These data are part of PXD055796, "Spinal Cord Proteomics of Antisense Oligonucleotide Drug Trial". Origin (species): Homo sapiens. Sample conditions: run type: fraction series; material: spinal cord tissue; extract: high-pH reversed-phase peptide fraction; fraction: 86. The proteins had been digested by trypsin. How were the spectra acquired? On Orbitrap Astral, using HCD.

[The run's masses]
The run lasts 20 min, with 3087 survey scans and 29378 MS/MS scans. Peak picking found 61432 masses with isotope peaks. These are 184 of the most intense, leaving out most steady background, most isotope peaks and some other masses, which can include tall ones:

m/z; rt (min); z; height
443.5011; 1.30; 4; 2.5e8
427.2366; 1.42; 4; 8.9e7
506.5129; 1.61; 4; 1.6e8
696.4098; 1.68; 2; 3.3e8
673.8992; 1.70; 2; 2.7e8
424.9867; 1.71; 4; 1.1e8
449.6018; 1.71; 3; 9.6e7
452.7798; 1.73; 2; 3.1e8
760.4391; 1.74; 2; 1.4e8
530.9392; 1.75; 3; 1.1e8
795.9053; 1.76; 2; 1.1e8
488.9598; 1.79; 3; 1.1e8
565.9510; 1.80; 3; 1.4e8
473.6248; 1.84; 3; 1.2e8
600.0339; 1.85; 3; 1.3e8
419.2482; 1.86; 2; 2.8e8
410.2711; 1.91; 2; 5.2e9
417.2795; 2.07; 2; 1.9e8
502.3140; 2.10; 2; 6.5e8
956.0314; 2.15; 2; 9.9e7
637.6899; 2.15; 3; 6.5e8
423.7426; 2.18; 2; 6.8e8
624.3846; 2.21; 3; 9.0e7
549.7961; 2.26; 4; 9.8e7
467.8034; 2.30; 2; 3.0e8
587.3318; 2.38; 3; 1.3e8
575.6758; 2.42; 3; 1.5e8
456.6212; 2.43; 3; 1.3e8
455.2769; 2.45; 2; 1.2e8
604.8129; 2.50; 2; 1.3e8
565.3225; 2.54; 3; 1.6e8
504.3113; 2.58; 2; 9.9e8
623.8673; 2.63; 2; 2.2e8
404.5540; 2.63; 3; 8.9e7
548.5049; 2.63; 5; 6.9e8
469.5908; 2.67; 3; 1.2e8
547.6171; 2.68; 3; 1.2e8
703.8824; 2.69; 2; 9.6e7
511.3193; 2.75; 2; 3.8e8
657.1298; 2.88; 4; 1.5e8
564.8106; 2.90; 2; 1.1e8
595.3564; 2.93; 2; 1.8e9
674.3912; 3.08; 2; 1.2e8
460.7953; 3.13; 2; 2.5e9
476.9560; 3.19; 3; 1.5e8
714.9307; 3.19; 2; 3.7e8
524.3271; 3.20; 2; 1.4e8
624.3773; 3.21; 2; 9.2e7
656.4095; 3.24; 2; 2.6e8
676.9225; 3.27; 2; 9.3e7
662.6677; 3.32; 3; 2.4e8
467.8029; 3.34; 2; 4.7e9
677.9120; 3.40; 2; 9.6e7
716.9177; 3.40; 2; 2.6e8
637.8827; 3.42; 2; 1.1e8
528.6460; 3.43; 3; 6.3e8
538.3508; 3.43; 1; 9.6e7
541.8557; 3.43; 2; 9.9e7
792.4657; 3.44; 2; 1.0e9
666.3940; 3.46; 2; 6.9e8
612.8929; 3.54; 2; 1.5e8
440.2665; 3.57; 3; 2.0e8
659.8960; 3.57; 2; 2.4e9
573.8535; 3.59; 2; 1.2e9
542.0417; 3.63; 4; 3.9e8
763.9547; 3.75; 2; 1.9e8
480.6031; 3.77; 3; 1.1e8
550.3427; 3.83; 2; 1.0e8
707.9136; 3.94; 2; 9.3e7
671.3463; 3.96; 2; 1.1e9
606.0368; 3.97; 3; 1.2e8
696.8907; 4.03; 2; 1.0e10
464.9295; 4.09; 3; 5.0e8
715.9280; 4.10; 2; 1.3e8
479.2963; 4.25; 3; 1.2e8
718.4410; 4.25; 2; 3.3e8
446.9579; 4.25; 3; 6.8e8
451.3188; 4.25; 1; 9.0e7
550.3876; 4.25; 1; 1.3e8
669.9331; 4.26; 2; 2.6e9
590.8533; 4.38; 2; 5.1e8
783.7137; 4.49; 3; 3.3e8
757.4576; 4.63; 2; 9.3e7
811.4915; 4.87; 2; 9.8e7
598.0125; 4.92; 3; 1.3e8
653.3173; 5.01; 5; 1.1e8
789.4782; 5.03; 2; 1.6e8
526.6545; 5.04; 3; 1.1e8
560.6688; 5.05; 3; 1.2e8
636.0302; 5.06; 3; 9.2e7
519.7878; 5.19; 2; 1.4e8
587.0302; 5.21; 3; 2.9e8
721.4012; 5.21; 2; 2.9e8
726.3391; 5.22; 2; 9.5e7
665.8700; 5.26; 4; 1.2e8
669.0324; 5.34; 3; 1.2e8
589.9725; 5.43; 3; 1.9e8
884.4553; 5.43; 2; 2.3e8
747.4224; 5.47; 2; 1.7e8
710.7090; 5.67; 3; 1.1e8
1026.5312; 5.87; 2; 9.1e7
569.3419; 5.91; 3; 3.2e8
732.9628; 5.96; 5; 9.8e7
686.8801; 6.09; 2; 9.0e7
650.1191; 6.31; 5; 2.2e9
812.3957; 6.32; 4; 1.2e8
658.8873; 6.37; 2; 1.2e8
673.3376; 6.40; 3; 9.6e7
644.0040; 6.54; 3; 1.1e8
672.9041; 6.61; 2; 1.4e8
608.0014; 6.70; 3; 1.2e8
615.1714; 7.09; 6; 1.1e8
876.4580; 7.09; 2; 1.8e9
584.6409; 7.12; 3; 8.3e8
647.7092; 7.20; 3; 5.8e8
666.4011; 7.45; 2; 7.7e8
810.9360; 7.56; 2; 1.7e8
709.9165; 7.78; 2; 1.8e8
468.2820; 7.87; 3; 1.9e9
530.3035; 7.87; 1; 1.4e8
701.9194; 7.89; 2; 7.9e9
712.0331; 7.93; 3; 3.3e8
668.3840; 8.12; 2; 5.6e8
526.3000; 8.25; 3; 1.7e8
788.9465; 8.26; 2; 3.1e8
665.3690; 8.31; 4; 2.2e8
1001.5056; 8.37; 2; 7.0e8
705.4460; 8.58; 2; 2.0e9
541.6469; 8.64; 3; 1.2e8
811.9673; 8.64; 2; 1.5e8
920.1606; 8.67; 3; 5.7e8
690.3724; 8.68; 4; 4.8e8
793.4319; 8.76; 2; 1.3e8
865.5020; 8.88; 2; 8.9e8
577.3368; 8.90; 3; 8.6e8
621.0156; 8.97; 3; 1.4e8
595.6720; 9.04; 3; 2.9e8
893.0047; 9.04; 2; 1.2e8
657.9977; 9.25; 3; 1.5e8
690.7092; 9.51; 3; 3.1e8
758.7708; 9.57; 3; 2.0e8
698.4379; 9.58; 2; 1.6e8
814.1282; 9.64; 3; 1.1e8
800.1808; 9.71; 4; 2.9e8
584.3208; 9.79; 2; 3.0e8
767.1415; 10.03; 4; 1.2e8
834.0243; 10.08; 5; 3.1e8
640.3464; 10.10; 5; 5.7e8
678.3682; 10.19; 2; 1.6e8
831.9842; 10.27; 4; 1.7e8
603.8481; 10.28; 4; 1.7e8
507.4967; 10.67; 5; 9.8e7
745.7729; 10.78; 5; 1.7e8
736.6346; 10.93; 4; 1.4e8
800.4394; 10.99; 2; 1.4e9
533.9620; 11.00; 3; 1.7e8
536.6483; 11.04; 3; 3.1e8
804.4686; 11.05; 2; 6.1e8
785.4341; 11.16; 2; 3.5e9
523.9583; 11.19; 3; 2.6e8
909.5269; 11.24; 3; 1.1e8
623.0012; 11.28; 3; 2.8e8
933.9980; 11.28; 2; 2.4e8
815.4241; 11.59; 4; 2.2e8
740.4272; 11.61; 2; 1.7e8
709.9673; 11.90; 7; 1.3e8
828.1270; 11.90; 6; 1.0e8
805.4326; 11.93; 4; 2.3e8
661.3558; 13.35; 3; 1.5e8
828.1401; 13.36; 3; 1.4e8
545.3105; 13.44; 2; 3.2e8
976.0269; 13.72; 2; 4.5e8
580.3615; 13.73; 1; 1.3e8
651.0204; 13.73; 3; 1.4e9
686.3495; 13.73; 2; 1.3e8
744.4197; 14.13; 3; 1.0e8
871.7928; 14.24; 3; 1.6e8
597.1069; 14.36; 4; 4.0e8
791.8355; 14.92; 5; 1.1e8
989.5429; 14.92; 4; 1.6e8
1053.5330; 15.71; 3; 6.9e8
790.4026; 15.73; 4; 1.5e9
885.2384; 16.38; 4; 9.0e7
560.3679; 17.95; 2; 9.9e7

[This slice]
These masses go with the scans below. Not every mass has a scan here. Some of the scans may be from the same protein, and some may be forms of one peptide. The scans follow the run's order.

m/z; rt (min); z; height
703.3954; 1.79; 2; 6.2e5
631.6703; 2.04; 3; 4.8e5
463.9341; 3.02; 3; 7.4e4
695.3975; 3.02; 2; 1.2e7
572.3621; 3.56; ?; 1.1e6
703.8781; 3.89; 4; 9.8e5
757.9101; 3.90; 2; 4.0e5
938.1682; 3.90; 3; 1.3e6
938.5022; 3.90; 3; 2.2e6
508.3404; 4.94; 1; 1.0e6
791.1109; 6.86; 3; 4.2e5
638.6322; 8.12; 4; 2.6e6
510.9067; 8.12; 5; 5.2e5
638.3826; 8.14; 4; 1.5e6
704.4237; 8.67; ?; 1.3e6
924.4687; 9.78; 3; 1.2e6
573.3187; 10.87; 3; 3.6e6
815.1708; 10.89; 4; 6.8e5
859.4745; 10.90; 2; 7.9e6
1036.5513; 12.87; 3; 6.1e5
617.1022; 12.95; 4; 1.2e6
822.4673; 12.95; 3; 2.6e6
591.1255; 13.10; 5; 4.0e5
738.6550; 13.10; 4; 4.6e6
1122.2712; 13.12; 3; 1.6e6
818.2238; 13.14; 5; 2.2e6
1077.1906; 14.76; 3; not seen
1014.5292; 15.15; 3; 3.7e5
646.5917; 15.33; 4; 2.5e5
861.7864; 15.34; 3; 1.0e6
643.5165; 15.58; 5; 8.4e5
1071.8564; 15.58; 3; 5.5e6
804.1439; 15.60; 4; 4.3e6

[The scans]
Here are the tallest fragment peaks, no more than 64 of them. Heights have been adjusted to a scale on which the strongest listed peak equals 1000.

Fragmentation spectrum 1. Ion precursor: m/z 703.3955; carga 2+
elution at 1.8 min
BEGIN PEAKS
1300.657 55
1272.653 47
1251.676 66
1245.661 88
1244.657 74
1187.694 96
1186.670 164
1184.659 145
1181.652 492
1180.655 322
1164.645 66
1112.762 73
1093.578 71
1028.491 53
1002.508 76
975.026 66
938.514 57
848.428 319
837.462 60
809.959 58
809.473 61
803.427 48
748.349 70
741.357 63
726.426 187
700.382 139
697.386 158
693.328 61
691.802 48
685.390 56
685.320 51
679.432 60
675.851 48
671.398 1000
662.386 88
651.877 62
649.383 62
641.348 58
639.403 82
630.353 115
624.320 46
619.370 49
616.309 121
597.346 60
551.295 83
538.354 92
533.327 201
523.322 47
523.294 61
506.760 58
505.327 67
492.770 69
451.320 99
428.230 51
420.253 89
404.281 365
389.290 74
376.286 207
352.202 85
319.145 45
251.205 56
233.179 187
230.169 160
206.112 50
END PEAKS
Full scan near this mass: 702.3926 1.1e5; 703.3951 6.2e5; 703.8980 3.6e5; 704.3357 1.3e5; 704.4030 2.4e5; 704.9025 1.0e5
Putative peptide: [TMTpro]-VEM[Oxidation]STSK[TMTpro] (0.99)
From: Eukaryotic translation initiation factor 5A-1 (EIF5A, P63241) (or a close relative)
Peak annotations:
a1 376.286
b1 404.281
y5-H2O(2+) 428.230
y1 451.320
a2 505.327
b2 533.327
y2 538.354
y3 639.403
parent-CH4SO(2+) 671.398
y4 726.426
y5-CH4SO 809.473
y6-CH4SO 938.514
y6 1002.508

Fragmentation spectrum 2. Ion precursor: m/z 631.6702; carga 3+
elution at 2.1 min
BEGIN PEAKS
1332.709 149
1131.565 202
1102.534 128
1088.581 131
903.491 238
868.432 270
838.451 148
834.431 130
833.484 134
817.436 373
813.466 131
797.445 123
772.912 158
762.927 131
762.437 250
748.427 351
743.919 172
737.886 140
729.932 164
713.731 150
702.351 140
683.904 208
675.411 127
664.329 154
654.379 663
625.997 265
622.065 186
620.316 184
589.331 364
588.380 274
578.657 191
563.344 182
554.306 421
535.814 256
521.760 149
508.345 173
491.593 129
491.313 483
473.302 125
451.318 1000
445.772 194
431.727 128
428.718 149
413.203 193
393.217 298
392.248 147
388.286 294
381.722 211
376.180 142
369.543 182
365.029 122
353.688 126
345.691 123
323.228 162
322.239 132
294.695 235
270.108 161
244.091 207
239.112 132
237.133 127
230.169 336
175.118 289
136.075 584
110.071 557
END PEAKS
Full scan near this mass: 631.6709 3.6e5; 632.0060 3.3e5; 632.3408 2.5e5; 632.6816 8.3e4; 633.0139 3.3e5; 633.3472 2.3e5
Putative peptide: [TMTpro]-SVYYNEASSHK[TMTpro] (0.99)
From: Tubulin beta-3 chain (TUBB3, Q13509)
Peak annotations:
immonium H 110.071
immonium Y 136.075
y2(2+) 294.695
y4(2+) 381.722
b1 392.248
y1 451.318
b2-H2O 473.302
b2 491.313
y2 588.380
y8(2+) 620.316
parent-NH3(3+) 625.997
b3 654.379
y3 675.411
y4 762.437
b4 817.436
y5 833.484
b7 1131.565

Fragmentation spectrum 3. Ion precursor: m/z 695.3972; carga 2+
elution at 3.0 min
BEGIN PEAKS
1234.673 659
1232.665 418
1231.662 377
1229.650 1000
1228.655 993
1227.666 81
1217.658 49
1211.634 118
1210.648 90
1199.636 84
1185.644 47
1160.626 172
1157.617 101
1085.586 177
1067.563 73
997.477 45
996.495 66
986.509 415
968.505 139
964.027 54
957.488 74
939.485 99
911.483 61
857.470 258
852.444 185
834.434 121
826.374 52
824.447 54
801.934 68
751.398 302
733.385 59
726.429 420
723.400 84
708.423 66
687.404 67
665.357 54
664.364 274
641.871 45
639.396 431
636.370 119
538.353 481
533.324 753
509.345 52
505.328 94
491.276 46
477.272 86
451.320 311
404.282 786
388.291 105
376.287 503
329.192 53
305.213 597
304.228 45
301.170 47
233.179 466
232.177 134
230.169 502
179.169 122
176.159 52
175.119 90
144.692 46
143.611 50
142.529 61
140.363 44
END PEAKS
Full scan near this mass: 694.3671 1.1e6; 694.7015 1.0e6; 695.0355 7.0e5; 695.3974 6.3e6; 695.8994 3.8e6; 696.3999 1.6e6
Against scan 1, the neutral mass is about 16.00 Da lighter. The peaks in common include that scan's b1, b2, y1, y2, y3 and y4. Shifted by that mass: that scan's y6 to 986.509.
Putative peptide: [TMTpro]-VEMSTSK[TMTpro] (0.99)
From: Eukaryotic translation initiation factor 5A-1 (EIF5A, P63241) (or a close relative)
Peak annotations:
cleaved tag 305.213
a1 376.287
b1 404.282
y1 451.320
a2 505.328
b2 533.324
y2 538.353
a3 636.370
y3 639.396
b3 664.364
y4-H2O 708.423
a4 723.400
y4 726.429
b4-H2O 733.385
b4 751.398
a5 824.447
b5-H2O 834.434
b5 852.444
y5 857.470
y6-H2O 968.505
y6 986.509

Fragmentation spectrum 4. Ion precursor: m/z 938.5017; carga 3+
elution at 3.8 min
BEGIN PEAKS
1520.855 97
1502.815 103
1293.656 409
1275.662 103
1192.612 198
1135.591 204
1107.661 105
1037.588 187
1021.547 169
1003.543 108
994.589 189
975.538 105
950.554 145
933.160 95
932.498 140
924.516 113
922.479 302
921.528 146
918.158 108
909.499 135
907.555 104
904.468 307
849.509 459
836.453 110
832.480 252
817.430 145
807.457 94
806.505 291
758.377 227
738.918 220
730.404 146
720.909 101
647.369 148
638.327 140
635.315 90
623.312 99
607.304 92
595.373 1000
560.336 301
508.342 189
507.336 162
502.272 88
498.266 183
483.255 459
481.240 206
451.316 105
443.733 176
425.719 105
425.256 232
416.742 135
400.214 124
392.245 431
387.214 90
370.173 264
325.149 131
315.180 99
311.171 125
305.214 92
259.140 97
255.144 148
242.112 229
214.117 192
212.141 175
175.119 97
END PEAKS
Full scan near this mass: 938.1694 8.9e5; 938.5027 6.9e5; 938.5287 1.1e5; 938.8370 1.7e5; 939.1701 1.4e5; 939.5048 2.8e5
Putative peptide: [TMTpro]-SPASTSSVNGTPGSQ[Deamidated]LSTPRSGK[TMTpro] selected as M+1 (0.90)
From: Serine/threonine-protein kinase DCLK1 (DCLK1, O15075)
Peak annotations:
int(PGS) 242.112
cleaved tag 305.214
int(NGTP) 370.173
b1 392.245
y1 451.316
y2 508.342
b3 560.336
y3 595.373
b4 647.369
b5-H2O 730.404
b6-H2O 817.430
b7-H2O 904.468
b7 922.479
parent-NH3(3+) 932.498
b8-H2O 1003.543
b8 1021.547
b9 1135.591
b10 1192.612
b11 1293.656
y12-NH3 1502.815

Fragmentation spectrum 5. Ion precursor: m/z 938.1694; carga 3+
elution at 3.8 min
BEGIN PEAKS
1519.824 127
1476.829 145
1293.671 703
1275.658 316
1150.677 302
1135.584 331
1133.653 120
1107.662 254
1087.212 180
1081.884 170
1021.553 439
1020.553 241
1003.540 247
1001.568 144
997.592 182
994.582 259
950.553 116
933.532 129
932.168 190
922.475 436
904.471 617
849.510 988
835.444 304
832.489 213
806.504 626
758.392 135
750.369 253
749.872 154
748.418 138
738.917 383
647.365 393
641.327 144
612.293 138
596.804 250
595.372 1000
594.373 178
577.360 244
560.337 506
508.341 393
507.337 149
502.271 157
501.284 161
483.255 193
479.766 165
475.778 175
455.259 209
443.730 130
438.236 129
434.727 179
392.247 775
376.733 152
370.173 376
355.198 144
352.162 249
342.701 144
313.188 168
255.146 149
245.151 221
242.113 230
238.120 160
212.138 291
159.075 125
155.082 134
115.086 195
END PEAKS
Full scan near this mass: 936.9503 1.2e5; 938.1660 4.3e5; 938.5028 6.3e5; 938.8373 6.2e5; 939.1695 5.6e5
Putative peptide: [TMTpro]-SPASTSSVNGTPGSQLSTPR[Deamidated]SGK[TMTpro] (0.90)
From: Serine/threonine-protein kinase DCLK1 (DCLK1, O15075)
Peak annotations:
int(PG) 155.082
int(AS) 159.075
int(PGS) 242.113
int(PR[Deamidated]) 255.146
int(NGTP) 370.173
y4(2+) 376.733
b1 392.247
y6(2+) 475.778
int(PGSQL) 483.255
y2 508.341
b3 560.337
y3-H2O 577.360
y3 595.372
b4 647.365
b5 748.418
y5-NH3 832.489
b6 835.444
y5 849.510
b7-H2O 904.471
b7 922.475
parent-H2O(3+) 932.168
y6-NH3 933.532
y6 950.553
b8-H2O 1003.540
y7-NH3 1020.553
b8 1021.553
y8-NH3 1133.653
b9 1135.584
y8 1150.677
b11-H2O 1275.658
b11 1293.671
y12 1519.824

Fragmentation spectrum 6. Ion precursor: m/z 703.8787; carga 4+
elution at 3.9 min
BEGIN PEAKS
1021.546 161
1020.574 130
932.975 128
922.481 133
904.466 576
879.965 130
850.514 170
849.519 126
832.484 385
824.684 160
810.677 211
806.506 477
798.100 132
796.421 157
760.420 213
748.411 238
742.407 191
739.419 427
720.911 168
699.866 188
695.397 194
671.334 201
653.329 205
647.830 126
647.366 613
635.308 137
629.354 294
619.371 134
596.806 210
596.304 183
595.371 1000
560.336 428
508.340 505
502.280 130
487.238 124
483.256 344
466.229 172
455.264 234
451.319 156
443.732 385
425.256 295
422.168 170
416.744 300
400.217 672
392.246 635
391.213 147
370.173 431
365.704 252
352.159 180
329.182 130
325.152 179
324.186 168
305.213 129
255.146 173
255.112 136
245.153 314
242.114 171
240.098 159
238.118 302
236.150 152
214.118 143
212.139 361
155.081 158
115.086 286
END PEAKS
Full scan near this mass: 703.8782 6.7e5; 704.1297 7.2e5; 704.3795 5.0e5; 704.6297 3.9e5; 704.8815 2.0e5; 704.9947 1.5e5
Same neutral mass as scan 5, at another charge and at about the same time. Shared peaks include scan 5's b3, b4, b5, b7, b8, y2, y3 and y5.
Putative peptide: [TMTpro]-SPASTSSVNGTPGSQLSTPR[Deamidated]SGK[TMTpro] (0.90)
From: Serine/threonine-protein kinase DCLK1 (DCLK1, O15075)
Peak annotations:
int(PGS) 242.114
cleaved tag 305.213
int(SQL) 329.182
int(NGTP) 370.173
b1 392.246
y5-NH3(2+) 416.744
y5(2+) 425.256
y1 451.319
int(PGSQL) 483.256
y2 508.340
b3 560.336
y3 595.371
a4 619.371
b4-H2O 629.354
b4 647.366
b5 748.411
y12(2+) 760.420
y5-NH3 832.484
y5 849.519
b7-H2O 904.466
b7 922.481
y7-NH3 1020.574
b8 1021.546

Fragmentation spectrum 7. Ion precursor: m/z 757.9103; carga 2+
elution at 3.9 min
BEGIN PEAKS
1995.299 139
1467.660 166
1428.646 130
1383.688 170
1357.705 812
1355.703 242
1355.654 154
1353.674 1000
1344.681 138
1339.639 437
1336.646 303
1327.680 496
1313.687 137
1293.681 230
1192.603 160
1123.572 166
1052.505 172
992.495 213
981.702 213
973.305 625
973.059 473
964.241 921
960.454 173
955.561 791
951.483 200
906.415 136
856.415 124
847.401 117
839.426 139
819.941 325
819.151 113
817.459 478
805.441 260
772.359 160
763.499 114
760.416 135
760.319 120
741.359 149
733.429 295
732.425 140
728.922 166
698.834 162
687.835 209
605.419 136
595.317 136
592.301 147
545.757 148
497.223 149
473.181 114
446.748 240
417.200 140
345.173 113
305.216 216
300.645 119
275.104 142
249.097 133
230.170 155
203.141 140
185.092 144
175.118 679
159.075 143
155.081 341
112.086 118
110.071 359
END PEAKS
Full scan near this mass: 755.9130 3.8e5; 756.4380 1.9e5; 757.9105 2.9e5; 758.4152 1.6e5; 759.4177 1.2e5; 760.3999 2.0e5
Putative peptide: [TMTpro]-SATMSGVTTSLR (0.70)
From: Tubulin beta-3 chain (TUBB3, Q13509) (or a close relative), if the peptide is right
Peak annotations:
immonium R-NH3 112.086
y1 175.118
cleaved tag 305.216
y7 733.429
b6 839.426
y9 951.483
y11 1123.572

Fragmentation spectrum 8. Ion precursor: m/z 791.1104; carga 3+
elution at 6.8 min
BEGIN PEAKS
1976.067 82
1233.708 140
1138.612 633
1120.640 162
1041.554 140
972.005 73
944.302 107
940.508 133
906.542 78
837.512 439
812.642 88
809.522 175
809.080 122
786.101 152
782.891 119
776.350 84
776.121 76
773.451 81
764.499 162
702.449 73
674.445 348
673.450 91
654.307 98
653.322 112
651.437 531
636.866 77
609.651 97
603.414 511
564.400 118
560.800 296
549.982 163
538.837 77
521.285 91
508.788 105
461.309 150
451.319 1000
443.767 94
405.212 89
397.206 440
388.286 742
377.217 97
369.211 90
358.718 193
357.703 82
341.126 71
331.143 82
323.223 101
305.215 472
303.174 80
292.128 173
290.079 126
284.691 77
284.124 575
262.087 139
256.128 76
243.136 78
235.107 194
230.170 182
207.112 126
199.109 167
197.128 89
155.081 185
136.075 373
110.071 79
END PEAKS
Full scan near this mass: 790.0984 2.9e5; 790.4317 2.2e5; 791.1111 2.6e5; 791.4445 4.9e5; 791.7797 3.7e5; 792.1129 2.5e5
Putative peptide: YAGLK[TMTpro]PGELPTC[Carbamidomethyl]ESLK[TMTpro] (0.99)
From: Phosphoglycerate mutase 2 (PGAM2, P15259)
Peak annotations:
immonium Y 136.075
a2 207.112
b2 235.107
int(PGE) 284.124
b3 292.128
cleaved tag 305.215
a4 377.217
int(PGEL) 397.206
b4 405.212
y1 451.319
y6(2+) 521.285
y7-H2O(2+) 560.800
y2 564.400
int(GLK[TMTpro]) 603.414
y3 651.437
a5 809.522
b5 837.512
y5 940.508
y6 1041.554
b8 1120.640
y7 1138.612
b9 1233.708

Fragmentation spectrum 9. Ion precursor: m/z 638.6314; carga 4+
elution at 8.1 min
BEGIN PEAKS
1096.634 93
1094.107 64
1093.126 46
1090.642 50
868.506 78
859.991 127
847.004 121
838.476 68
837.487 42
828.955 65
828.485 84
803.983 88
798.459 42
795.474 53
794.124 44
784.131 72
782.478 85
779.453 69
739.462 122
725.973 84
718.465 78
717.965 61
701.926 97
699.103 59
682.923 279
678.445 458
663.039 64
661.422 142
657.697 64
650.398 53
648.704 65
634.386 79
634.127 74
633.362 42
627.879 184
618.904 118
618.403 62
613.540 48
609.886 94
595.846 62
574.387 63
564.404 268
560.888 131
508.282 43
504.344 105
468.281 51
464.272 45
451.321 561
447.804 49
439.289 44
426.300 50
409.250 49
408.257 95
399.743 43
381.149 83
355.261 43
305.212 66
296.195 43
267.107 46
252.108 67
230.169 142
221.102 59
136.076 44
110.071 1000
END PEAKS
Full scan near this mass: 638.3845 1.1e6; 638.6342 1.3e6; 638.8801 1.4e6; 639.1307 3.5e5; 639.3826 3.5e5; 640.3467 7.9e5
Putative peptide: [TMTpro]-K[TMTpro]RILDEIEEHNIK[TMTpro] selected as M+2 (0.30) / [TMTpro]-K[TMTpro]RILDEIEEHN[Deamidated]IK[TMTpro] selected as M+1 (0.10)
Either deamidation, or the instrument picked a heavier isotope.
From: Septin-2 (SEPTIN2, Q15019), if the peptide is right
Peak annotations, assuming the first:
immonium H 110.071
cleaved tag 305.212
int(EHN) 381.149
y4-NH3(2+) 399.743
y4(2+) 408.257
y1 451.321
y2 564.404
y3-NH3 661.422
y3 678.445
y11(2+) 828.955

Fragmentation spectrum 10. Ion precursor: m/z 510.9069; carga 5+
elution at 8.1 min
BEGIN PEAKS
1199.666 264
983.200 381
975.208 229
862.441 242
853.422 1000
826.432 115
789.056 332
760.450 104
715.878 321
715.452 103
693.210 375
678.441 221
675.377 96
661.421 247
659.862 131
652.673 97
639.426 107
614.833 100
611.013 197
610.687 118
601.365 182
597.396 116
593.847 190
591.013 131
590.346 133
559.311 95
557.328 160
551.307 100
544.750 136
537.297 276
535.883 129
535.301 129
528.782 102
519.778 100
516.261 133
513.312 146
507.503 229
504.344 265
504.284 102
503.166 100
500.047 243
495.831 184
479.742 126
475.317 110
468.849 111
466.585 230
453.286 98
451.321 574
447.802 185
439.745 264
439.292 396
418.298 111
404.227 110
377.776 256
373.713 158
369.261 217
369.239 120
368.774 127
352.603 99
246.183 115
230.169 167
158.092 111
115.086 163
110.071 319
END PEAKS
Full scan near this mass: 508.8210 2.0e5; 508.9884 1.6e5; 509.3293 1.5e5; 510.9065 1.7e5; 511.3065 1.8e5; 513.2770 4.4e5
Putative peptide: [TMTpro]-K[TMTpro]R[Deamidated]ILDEIEEHNIK[TMTpro] (0.90)
From: Septin-2 (SEPTIN2, Q15019)
Peak annotations:
immonium H 110.071
b1(2+) 369.261
b2-NH3(2+) 439.292
b2(2+) 447.802
y1 451.321
b3-NH3(2+) 495.831
b3(2+) 504.344
parent-NH3(5+) 507.503
y6-NH3(2+) 528.782
y6(2+) 537.297
y7(2+) 593.847
y3-NH3 661.421
y3 678.441
y9(2+) 715.878

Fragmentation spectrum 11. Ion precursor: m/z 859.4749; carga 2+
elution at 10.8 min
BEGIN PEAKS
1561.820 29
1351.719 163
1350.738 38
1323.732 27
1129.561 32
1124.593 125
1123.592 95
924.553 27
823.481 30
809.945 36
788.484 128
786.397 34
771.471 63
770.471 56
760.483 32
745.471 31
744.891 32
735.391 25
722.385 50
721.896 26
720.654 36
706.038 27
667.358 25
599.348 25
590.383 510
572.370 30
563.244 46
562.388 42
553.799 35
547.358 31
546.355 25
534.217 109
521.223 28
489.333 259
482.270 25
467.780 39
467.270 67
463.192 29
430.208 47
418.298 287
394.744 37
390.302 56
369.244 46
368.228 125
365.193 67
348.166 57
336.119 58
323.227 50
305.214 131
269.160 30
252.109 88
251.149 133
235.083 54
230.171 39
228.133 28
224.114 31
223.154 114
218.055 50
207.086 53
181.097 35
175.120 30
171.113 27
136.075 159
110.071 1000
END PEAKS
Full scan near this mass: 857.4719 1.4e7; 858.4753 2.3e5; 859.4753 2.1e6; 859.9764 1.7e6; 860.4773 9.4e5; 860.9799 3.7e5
Putative peptide: [TMTpro]-LATPTYGDLNHLV (0.99)
From: Tubulin beta-3 chain (TUBB3, Q13509)
Peak annotations:
immonium H 110.071
immonium Y 136.075
int(HL-CO) 223.154
int(NH-CO) 224.114
int(LN) 228.133
int(HL) 251.149
int(NH) 252.109
cleaved tag 305.214
int(YGD) 336.119
int(LNH) 365.193
y3 368.228
a1 390.302
b1 418.298
y4 482.270
b2 489.333
int(PTYGD) 534.217
a3 562.388
b3-H2O 572.370
b3 590.383
b11-H2O(2+) 735.391
a5 760.483
b5-H2O 770.471
b5 788.484
b8 1123.592
b8+i 1124.593

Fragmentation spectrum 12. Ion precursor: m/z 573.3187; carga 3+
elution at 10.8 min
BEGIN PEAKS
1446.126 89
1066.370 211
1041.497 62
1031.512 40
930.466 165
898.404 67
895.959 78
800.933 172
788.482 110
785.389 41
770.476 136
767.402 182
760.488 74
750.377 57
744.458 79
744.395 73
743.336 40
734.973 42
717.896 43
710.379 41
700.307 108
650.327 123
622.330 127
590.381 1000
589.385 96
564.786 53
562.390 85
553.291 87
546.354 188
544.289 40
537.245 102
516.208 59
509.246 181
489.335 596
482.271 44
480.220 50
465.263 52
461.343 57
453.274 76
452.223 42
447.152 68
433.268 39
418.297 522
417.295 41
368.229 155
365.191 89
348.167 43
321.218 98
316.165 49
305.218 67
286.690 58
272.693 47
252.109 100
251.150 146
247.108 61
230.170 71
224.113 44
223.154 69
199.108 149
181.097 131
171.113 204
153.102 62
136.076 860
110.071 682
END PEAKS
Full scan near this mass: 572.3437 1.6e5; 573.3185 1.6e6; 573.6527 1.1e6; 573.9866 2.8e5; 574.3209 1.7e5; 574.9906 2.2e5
Same neutral mass as scan 11, at another charge and at about the same time. Recurring here: scan 11's b1, b2, b3, b5, y3 and y4.
Putative peptide: [TMTpro]-LATPTYGDLNHLV (0.99)
From: Tubulin beta-3 chain (TUBB3, Q13509)
Peak annotations:
immonium H 110.071
immonium Y 136.076
int(TP-CO) 171.113
int(TP-H2O) 181.097
int(TP) 199.108
int(HL-CO) 223.154
int(NH-CO) 224.113
int(HL) 251.150
int(NH) 252.109
int(LNH) 365.191
y3 368.229
b1 418.297
a2 461.343
int(DLNH) 480.220
y4 482.271
b2 489.335
a3 562.390
y10(2+) 564.786
b3 590.381
y6 710.379
b11(2+) 744.395
y7-NH3 750.377
a5 760.488
y7 767.402
b5-H2O 770.476
b5 788.482
b12(2+) 800.933
y8 930.466
y9 1031.512

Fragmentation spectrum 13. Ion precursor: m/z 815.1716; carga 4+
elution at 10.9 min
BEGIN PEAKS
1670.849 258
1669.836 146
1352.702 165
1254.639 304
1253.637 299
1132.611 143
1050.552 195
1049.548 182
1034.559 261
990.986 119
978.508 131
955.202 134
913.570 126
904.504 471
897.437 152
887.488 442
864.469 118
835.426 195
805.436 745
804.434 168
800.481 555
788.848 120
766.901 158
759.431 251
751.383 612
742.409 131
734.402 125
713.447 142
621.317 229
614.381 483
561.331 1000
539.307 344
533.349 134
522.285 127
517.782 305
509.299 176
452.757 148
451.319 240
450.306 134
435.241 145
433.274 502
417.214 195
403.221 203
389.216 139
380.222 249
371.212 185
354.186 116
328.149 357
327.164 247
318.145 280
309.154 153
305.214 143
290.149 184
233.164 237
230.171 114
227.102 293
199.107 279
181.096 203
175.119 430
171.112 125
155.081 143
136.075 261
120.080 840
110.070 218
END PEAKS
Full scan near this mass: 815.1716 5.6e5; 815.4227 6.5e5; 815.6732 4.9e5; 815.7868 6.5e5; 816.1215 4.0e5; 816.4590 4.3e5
Putative peptide: [TMTpro]-QQPTQFINPETPGYVGFANLPN[Deamidated]QVHR (0.98)
From: Septin-2 (SEPTIN2, Q15019)
Peak annotations:
immonium H 110.070
immonium F 120.080
immonium Y 136.075
int(PG) 155.081
int(PT-CO) 171.112
y1 175.119
int(PT-H2O) 181.096
int(PT) 199.107
int(PE) 227.102
cleaved tag 305.214
int(QPT-H2O) 309.154
int(PGY) 318.145
int(QPT) 327.164
int(PET) 328.149
int(QFI) 389.216
int(PGYV) 417.214
b1 433.274
y4 539.307
b2 561.331
b4-NH3 742.409
y6 751.383
b4 759.431
y15(2+) 835.426
y7 864.469
b5 887.488
y8 978.508
b6 1034.559
y9 1049.548
y9+i 1050.552
y11 1253.637
y11+i 1254.639
y12 1352.702
y15 1669.836
y15+i 1670.849

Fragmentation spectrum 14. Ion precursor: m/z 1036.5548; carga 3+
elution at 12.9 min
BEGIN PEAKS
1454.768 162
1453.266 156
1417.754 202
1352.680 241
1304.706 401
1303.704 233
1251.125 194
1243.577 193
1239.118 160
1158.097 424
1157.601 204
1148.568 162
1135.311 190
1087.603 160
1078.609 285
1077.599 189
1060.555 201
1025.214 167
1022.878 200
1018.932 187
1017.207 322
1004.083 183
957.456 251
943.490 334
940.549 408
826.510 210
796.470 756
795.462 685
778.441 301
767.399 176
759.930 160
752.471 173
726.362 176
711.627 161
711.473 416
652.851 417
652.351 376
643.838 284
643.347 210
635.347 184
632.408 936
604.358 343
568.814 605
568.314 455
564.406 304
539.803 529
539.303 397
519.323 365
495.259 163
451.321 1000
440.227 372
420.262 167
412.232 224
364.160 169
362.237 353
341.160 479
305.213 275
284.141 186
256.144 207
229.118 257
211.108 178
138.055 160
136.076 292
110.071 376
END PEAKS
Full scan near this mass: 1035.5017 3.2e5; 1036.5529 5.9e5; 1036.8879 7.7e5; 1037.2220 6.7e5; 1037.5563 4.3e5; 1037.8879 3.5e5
Putative peptide: [TMTpro]-GR[Deamidated]LYPWGVVEVENPEHNDFLK[TMTpro] (0.90)
From: Septin-2 (SEPTIN2, Q15019)
Peak annotations:
immonium H 110.071
immonium Y 136.076
int(VE-H2O) 211.108
int(VE) 229.118
int(PW-CO) 256.144
int(PW) 284.141
cleaved tag 305.213
int(PWG) 341.160
b1 362.237
int(PEH) 364.160
int(PWGV) 440.227
y1 451.321
b2 519.323
y6(2+) 539.303
b6(2+) 539.803
y2 564.406
b7(2+) 568.314
b7(2+)+i 568.814
b3 632.408
y8-H2O(2+) 643.347
y8-NH3(2+) 643.838
y8(2+) 652.351
y8(2+)+i 652.851
y3 711.473
b4-NH3 778.441
b4 795.462
y4 826.510
y5 940.549
y6-NH3 1060.555
y6 1077.599
b6 1078.609
y17-NH3(2+) 1148.568
y8 1303.704
y9 1417.754

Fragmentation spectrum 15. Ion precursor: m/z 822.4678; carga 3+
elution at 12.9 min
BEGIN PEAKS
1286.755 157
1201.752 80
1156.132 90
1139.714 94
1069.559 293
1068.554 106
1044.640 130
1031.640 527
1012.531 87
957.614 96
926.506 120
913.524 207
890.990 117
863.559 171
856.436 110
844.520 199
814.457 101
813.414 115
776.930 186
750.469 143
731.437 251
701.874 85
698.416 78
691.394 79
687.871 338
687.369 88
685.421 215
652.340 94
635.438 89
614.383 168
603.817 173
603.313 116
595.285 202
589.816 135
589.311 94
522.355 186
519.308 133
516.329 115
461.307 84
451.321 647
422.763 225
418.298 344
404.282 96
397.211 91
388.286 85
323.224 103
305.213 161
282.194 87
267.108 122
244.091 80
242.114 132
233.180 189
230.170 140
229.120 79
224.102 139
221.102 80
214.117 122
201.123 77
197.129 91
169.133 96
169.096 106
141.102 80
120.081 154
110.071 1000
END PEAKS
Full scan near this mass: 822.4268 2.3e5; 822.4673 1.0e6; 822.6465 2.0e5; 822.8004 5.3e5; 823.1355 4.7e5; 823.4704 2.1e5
Putative peptide: [TMTpro]-LQGQLLSIEHEVEAYK[TMTpro] (0.99)
From: Dynamin-3 (DNM3, Q9UQ16)
Peak annotations:
immonium H 110.071
cleaved tag 305.213
b1 418.298
y1 451.321
y2 614.383
y3 685.421
b4 731.437
b11(2+) 776.930
y4 814.457
b5 844.520
b13(2+) 890.990
y5 913.524
b14(2+) 926.506
b6 957.614
b7 1044.640
b8-H2O 1139.714
b9 1286.755

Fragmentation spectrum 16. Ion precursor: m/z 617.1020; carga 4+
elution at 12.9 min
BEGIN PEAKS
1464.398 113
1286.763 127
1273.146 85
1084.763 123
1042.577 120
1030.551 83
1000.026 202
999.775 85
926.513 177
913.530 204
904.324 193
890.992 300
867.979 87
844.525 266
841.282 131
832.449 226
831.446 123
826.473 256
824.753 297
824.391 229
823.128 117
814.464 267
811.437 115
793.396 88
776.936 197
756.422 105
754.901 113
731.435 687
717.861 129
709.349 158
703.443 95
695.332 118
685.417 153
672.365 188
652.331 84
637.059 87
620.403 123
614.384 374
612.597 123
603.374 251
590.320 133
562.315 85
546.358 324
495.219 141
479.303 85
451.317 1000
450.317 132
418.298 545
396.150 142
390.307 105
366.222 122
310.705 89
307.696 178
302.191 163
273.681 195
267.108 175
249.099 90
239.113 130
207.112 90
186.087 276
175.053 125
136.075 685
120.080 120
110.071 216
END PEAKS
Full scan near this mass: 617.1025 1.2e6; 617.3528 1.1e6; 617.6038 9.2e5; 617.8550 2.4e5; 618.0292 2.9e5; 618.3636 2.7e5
The same neutral mass as scan 15, at another charge and at about the same time. Recurring here: scan 15's b11(2+), b13(2+), b14(2+), y1, y2, y3, y4 and y5.
Putative peptide: [TMTpro]-LQGQLLSIEHEVEAYK[TMTpro] (0.99)
From: Dynamin-3 (DNM3, Q9UQ16)
Peak annotations:
immonium H 110.071
immonium Y 136.075
int(QG) 186.087
int(EH-CO) 239.113
int(EH-H2O) 249.099
int(EH) 267.108
y2(2+) 307.696
a1 390.307
int(EHE) 396.150
b1 418.298
y1 451.317
int(EHEV) 495.219
b2 546.358
y7(2+) 590.320
b3 603.374
parent-H2O(4+) 612.597
y2 614.384
y3 685.417
a4 703.443
b4 731.435
y10(2+) 754.901
b11(2+) 776.936
y11(2+) 811.437
y4 814.464
b12(2+) 826.473
b5 844.525
y12(2+) 867.979
b13(2+) 890.992
y5 913.530
b14(2+) 926.513
y6 1042.577
b9 1286.763

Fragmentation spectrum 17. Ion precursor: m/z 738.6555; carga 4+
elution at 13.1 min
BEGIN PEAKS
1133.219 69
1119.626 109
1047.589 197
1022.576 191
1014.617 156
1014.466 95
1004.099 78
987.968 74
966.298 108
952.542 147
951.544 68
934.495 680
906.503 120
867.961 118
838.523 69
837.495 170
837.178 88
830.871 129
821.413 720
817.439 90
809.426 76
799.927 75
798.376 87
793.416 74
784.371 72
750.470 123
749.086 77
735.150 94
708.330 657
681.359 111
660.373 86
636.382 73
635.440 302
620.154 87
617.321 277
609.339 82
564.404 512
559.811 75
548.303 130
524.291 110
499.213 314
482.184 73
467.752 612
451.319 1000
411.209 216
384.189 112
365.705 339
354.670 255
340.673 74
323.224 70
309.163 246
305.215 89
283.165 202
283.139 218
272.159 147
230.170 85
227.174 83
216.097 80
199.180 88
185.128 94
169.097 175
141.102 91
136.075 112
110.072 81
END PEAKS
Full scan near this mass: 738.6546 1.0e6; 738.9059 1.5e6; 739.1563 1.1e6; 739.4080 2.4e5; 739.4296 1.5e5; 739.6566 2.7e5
Putative peptide: [TMTpro]-ENC[Carbamidomethyl]LILAVTPANTDLANSDALK[TMTpro] (0.99)
From: Dynamin-3 (DNM3, Q9UQ16)
Peak annotations:
int(PA-CO) 141.102
int(PA) 169.097
int(LA) 185.128
int(LI-CO) 199.180
int(NT) 216.097
int(LI) 227.174
int(AVT) 272.159
int(PAN) 283.139
cleaved tag 305.215
int(TPAN) 384.189
y1 451.319
int(PANTD) 499.213
b2 548.303
y2 564.404
y3 635.440
b3 708.330
y4 750.470
a4 793.416
y13(2+) 817.439
b4 821.413
y5 837.495
y14(2+) 867.961
a5 906.503
b5 934.495
y6 951.544
y7 1022.576
b6 1047.589

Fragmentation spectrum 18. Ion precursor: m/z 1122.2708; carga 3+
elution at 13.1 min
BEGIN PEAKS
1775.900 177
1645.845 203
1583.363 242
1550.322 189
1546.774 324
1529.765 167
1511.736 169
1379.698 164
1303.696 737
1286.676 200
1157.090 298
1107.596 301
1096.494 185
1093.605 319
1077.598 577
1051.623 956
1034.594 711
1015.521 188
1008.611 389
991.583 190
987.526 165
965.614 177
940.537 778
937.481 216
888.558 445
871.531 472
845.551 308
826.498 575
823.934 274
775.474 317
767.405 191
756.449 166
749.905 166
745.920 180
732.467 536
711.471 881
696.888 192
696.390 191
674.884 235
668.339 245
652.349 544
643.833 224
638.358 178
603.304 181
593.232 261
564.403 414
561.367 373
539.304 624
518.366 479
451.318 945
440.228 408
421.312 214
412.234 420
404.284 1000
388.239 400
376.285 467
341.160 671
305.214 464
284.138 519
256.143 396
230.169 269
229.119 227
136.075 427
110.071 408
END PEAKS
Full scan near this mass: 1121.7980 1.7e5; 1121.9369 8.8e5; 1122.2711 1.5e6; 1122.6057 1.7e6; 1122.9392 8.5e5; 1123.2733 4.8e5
Putative peptide: [TMTpro]-VRGRLYPWGVVEVEN[Deamidated]PEHNDFLK[TMTpro] selected as M+2 (0.45) / [TMTpro]-VRGRLYPWGVVEVENPEHNDFLK[TMTpro] selected as M+3 (0.45)
Either deamidation, or the instrument picked a heavier isotope.
From: Septin-2 (SEPTIN2, Q15019)
Peak annotations, assuming the first:
immonium H 110.071
immonium Y 136.075
int(VE) 229.119
int(PW-CO) 256.143
int(PW) 284.138
cleaved tag 305.214
int(PWG) 341.160
a1 376.285
b1 404.284
int(PWGV) 440.228
y1 451.318
y6(2+) 539.304
y2 564.403
int(PEHND) 593.232
y8-NH3(2+) 643.833
y8(2+) 652.349
int(PWGVVE) 668.339
y3 711.471
y11(2+) 823.934
y4 826.498
y5 940.537
y6 1077.598
y8-NH3 1286.676
y8 1303.696
y10-H2O 1529.765
y12 1775.900

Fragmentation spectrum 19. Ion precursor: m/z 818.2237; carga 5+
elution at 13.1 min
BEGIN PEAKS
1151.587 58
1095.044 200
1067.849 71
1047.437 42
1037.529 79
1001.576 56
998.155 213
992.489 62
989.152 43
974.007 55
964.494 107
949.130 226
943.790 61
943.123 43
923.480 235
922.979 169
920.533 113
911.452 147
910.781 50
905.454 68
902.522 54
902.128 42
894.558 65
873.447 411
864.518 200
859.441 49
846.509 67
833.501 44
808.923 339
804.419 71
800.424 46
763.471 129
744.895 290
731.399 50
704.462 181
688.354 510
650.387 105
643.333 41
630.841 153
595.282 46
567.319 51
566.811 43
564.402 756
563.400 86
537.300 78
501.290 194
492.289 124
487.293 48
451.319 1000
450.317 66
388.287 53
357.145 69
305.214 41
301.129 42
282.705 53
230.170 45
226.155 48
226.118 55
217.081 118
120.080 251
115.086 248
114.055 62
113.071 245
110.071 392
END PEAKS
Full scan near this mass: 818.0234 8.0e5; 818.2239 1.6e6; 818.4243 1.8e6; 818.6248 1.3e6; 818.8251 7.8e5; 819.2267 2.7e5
Putative peptide: [TMTpro]-TMLITHMQDLQEVTQDLHYEN[Deamidated]FRSERLK[TMTpro] selected as M+2 (0.65) / [TMTpro]-TMLITHMQDLQEVTQDLHYENFRSERLK[TMTpro] selected as M+3 (0.20)
Either deamidation, or the instrument picked a heavier isotope.
From: Septin-2 (SEPTIN2, Q15019)
Peak annotations, assuming the first:
immonium H 110.071
immonium F 120.080
int(SE) 217.081
y2(2+) 282.705
int(HY) 301.129
cleaved tag 305.214
y1 451.319
b6-H2O(2+) 492.289
b6(2+) 501.290
b2 537.300
y2 564.402
b7(2+) 566.811
b8(2+) 630.841
b3 650.387
b9(2+) 688.354
b10(2+) 744.895
b4 763.471
b11(2+) 808.923
b5-H2O 846.509
b5 864.518
b12(2+) 873.447
b13(2+) 922.979
b13(2+)+i 923.480
b14-H2O(2+) 964.494
b6 1001.576
b15(2+) 1037.529
b16(2+) 1095.044
b17(2+) 1151.587

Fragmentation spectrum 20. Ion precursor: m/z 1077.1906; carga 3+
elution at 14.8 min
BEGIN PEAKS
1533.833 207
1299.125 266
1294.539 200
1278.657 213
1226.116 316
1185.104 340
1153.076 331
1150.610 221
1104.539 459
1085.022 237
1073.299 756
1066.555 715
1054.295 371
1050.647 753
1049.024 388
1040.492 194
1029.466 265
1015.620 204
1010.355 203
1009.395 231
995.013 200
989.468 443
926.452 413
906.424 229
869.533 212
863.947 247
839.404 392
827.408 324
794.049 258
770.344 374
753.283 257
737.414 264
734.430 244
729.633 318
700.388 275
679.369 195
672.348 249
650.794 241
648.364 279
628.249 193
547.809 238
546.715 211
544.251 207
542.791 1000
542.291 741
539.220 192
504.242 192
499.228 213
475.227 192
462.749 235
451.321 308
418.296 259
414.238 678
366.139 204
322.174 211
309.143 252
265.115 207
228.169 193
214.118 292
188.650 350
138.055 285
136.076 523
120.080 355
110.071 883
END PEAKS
Putative peptide: [TMTpro]-QVM[Oxidation]C[Carbamidomethyl]LQDFFGDDDIFIAC[Carbamidomethyl]GPEK[TMTpro] (0.55) / [TMTpro]-SC[Carbamidomethyl]QMEFGESIM[Oxidation]SENRSREELGK[TMTpro] selected as M+1 (0.05)
The fragments do not clearly separate these candidates.
From: Serine/threonine-protein kinase DCLK1 (DCLK1, O15075), if the peptide is right
Peak annotations, assuming the first:
immonium F 120.080
y1 451.321
b3 679.369
y4 734.430
b4 839.404

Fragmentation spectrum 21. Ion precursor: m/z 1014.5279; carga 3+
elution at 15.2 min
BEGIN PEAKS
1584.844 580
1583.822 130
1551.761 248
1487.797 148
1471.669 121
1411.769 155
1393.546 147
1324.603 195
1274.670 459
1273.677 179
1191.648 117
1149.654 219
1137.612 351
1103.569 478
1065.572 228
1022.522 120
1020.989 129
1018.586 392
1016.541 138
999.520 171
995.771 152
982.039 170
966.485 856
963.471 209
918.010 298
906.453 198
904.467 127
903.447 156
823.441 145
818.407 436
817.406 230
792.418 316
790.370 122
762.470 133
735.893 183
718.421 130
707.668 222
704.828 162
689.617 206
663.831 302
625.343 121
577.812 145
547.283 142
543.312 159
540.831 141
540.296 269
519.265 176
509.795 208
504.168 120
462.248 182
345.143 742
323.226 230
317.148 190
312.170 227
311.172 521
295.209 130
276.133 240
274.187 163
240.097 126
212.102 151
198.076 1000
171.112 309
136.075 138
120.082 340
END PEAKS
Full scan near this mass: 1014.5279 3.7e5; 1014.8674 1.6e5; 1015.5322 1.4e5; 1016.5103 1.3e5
Putative peptide: [TMTpro]-RN[Deamidated]DFQLIGIQDGYLSLLQDSGEVR (0.55) / [TMTpro]-R[Deamidated]NDFQLIGIQDGYLSLLQDSGEVR (0.25) / [TMTpro]-RNDFQ[Deamidated]LIGIQDGYLSLLQDSGEVR (0.05)
Positional isomers that this scan does not fully resolve.
From: Eukaryotic translation initiation factor 5A-1 (EIF5A, P63241)
Peak annotations, assuming the first:
immonium F 120.082
immonium Y 136.075
y2 274.187
b6(2+) 540.296
y5 547.283
b8(2+) 625.343
y7 790.370
b12-NH3(2+) 823.441
y8 903.447
b13-H2O(2+) 904.467
b5 966.485
y9-NH3 999.520
y9 1016.541
y10 1103.569
y14 1551.761

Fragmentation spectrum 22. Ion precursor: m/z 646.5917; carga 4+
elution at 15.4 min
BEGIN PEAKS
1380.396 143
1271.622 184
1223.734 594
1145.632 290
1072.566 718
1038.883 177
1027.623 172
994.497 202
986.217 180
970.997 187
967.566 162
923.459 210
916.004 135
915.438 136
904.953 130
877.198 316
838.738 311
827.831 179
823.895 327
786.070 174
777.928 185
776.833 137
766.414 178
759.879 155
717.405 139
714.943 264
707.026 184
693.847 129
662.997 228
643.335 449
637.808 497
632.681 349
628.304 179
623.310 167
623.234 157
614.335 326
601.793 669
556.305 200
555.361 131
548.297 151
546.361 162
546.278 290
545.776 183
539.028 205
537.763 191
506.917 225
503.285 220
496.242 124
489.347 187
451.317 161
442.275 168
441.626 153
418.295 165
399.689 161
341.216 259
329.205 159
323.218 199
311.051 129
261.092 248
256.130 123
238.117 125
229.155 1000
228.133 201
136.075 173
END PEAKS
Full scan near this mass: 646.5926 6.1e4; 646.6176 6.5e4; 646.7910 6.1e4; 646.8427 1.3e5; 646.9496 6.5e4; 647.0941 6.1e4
Putative peptide: [TMTpro]-HLEGMSDQAIMELNLPTGIPI (0.85)
From: Phosphoglycerate mutase 2 (PGAM2, P15259)
Peak annotations:
y2 229.155
b1 442.275
b7(2+) 537.763
b2 555.361
b8(2+) 601.793
b9-H2O(2+) 628.304
b10(2+) 693.847
b12(2+) 823.895

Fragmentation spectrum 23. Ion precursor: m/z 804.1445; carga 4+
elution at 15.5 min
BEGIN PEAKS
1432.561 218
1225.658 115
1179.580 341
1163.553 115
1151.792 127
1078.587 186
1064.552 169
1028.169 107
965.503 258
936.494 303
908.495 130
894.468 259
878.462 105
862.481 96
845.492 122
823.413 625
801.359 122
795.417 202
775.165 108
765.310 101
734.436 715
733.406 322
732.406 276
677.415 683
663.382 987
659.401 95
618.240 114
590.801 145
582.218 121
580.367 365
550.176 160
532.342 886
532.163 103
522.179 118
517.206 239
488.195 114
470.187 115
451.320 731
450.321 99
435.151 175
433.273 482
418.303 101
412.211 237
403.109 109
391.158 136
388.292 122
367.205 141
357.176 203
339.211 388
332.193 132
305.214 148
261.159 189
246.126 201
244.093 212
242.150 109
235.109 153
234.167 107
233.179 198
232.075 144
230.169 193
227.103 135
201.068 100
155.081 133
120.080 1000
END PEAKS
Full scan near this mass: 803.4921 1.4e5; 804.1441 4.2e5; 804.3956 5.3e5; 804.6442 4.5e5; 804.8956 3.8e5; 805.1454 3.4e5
Putative peptide: [TMTpro]-QVMC[Carbamidomethyl]LQDFFGDDDIFIAC[Carbamidomethyl]GPEK[TMTpro] (0.99)
From: Serine/threonine-protein kinase DCLK1 (DCLK1, O15075)
Peak annotations:
immonium F 120.080
int(GP) 155.081
int(PE) 227.103
int(AC[Carbamidomethyl]) 232.075
int(LQ) 242.150
int(QD) 244.093
int(IF) 261.159
cleaved tag 305.214
y3(2+) 339.211
int(LQD) 357.176
int(QDF) 391.158
int(GDDD) 403.109
b1 433.273
int(FGDD) 435.151
y1 451.320
int(C[Carbamidomethyl]LQD) 517.206
b2 532.342
y2 580.367
y3-H2O 659.401
b3 663.382
y3 677.415
y4 734.436
a4 795.417
b4 823.413
y5 894.468
b5 936.494
y6 965.503
b6 1064.552
y7 1078.587
b7 1179.580
y8 1225.658

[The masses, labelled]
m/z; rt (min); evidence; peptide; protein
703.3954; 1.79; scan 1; [TMTpro]-VEM[Oxidation]STSK[TMTpro]; EIF5A (or a close relative)
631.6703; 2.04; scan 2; [TMTpro]-SVYYNEASSHK[TMTpro]; TUBB3
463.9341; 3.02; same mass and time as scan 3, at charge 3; [TMTpro]-VEMSTSK[TMTpro]; EIF5A (or a close relative)
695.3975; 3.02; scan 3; [TMTpro]-VEMSTSK[TMTpro]; EIF5A (or a close relative)
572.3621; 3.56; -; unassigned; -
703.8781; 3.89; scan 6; [TMTpro]-SPASTSSVNGTPGSQLSTPR[Deamidated]SGK[TMTpro]; DCLK1
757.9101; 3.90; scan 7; [TMTpro]-SATMSGVTTSLR (uncertain); TUBB3 (or a close relative), if the peptide is right
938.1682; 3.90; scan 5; [TMTpro]-SPASTSSVNGTPGSQLSTPR[Deamidated]SGK[TMTpro]; DCLK1
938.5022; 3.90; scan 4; [TMTpro]-SPASTSSVNGTPGSQ[Deamidated]LSTPRSGK[TMTpro] selected as M+1; DCLK1
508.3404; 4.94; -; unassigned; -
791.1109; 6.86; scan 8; YAGLK[TMTpro]PGELPTC[Carbamidomethyl]ESLK[TMTpro]; PGAM2
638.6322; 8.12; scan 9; [TMTpro]-K[TMTpro]RILDEIEEHNIK[TMTpro] selected as M+2 (only a guess); SEPTIN2, if the peptide is right
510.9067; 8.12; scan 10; [TMTpro]-K[TMTpro]R[Deamidated]ILDEIEEHNIK[TMTpro]; SEPTIN2
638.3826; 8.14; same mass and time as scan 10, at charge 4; [TMTpro]-K[TMTpro]R[Deamidated]ILDEIEEHNIK[TMTpro]; SEPTIN2
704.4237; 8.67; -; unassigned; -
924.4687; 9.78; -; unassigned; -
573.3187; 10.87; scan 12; [TMTpro]-LATPTYGDLNHLV; TUBB3
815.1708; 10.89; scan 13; [TMTpro]-QQPTQFINPETPGYVGFANLPN[Deamidated]QVHR; SEPTIN2
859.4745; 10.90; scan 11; [TMTpro]-LATPTYGDLNHLV; TUBB3
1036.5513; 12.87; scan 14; [TMTpro]-GR[Deamidated]LYPWGVVEVENPEHNDFLK[TMTpro]; SEPTIN2
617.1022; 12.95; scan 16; [TMTpro]-LQGQLLSIEHEVEAYK[TMTpro]; DNM3
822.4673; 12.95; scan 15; [TMTpro]-LQGQLLSIEHEVEAYK[TMTpro]; DNM3
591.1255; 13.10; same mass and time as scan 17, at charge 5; [TMTpro]-ENC[Carbamidomethyl]LILAVTPANTDLANSDALK[TMTpro]; DNM3
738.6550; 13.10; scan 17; [TMTpro]-ENC[Carbamidomethyl]LILAVTPANTDLANSDALK[TMTpro]; DNM3
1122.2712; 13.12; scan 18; [TMTpro]-VRGRLYPWGVVEVEN[Deamidated]PEHNDFLK[TMTpro] selected as M+2 (uncertain); SEPTIN2
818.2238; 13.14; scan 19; [TMTpro]-TMLITHMQDLQEVTQDLHYEN[Deamidated]FRSERLK[TMTpro] selected as M+2 (uncertain); SEPTIN2
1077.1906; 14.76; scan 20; [TMTpro]-QVM[Oxidation]C[Carbamidomethyl]LQDFFGDDDIFIAC[Carbamidomethyl]GPEK[TMTpro] (uncertain); DCLK1, if the peptide is right
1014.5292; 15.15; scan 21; [TMTpro]-RN[Deamidated]DFQLIGIQDGYLSLLQDSGEVR (site uncertain); EIF5A
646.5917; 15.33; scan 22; [TMTpro]-HLEGMSDQAIMELNLPTGIPI; PGAM2
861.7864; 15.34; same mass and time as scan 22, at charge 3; [TMTpro]-HLEGMSDQAIMELNLPTGIPI; PGAM2
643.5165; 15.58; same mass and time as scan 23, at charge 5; [TMTpro]-QVMC[Carbamidomethyl]LQDFFGDDDIFIAC[Carbamidomethyl]GPEK[TMTpro]; DCLK1
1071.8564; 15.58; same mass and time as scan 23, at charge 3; [TMTpro]-QVMC[Carbamidomethyl]LQDFFGDDDIFIAC[Carbamidomethyl]GPEK[TMTpro]; DCLK1
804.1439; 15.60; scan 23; [TMTpro]-QVMC[Carbamidomethyl]LQDFFGDDDIFIAC[Carbamidomethyl]GPEK[TMTpro]; DCLK1

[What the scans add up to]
- Scans 1, 3 and 21: 2 peptides of Eukaryotic translation initiation factor 5A-1 (EIF5A, P63241). These scans cover residues 41-47 and 86-109 of its 154 residues. 1 of the peptides could also come from a close relative.
- Scans 2, 11 and 12: 2 peptides of Tubulin beta-3 chain (TUBB3, Q13509). These scans cover residues 48-58 and 217-229 of its 450 residues. Scan 7 may belong here too.
- Scans 4, 5, 6 and 23: 2 peptides of Serine/threonine-protein kinase DCLK1 (DCLK1, O15075). These scans cover residues 241-262 and 307-329 of its 740 residues. Scan 20 may belong here too.
- Scans 8 and 22: 2 peptides of Phosphoglycerate mutase 2 (PGAM2, P15259). These scans cover residues 142-157 and 196-216 of its 253 residues.
- Scans 10, 13, 14, 18 and 19: 5 peptides of Septin-2 (SEPTIN2, Q15019). These scans cover residues 4-29, 197-209, 253-275 and 278-305 of its 361 residues. Scan 9 may belong here too.
- Scans 15, 16 and 17: 2 peptides of Dynamin-3 (DNM3, Q9UQ16). These scans cover residues 167-188 and 300-315 of its 869 residues.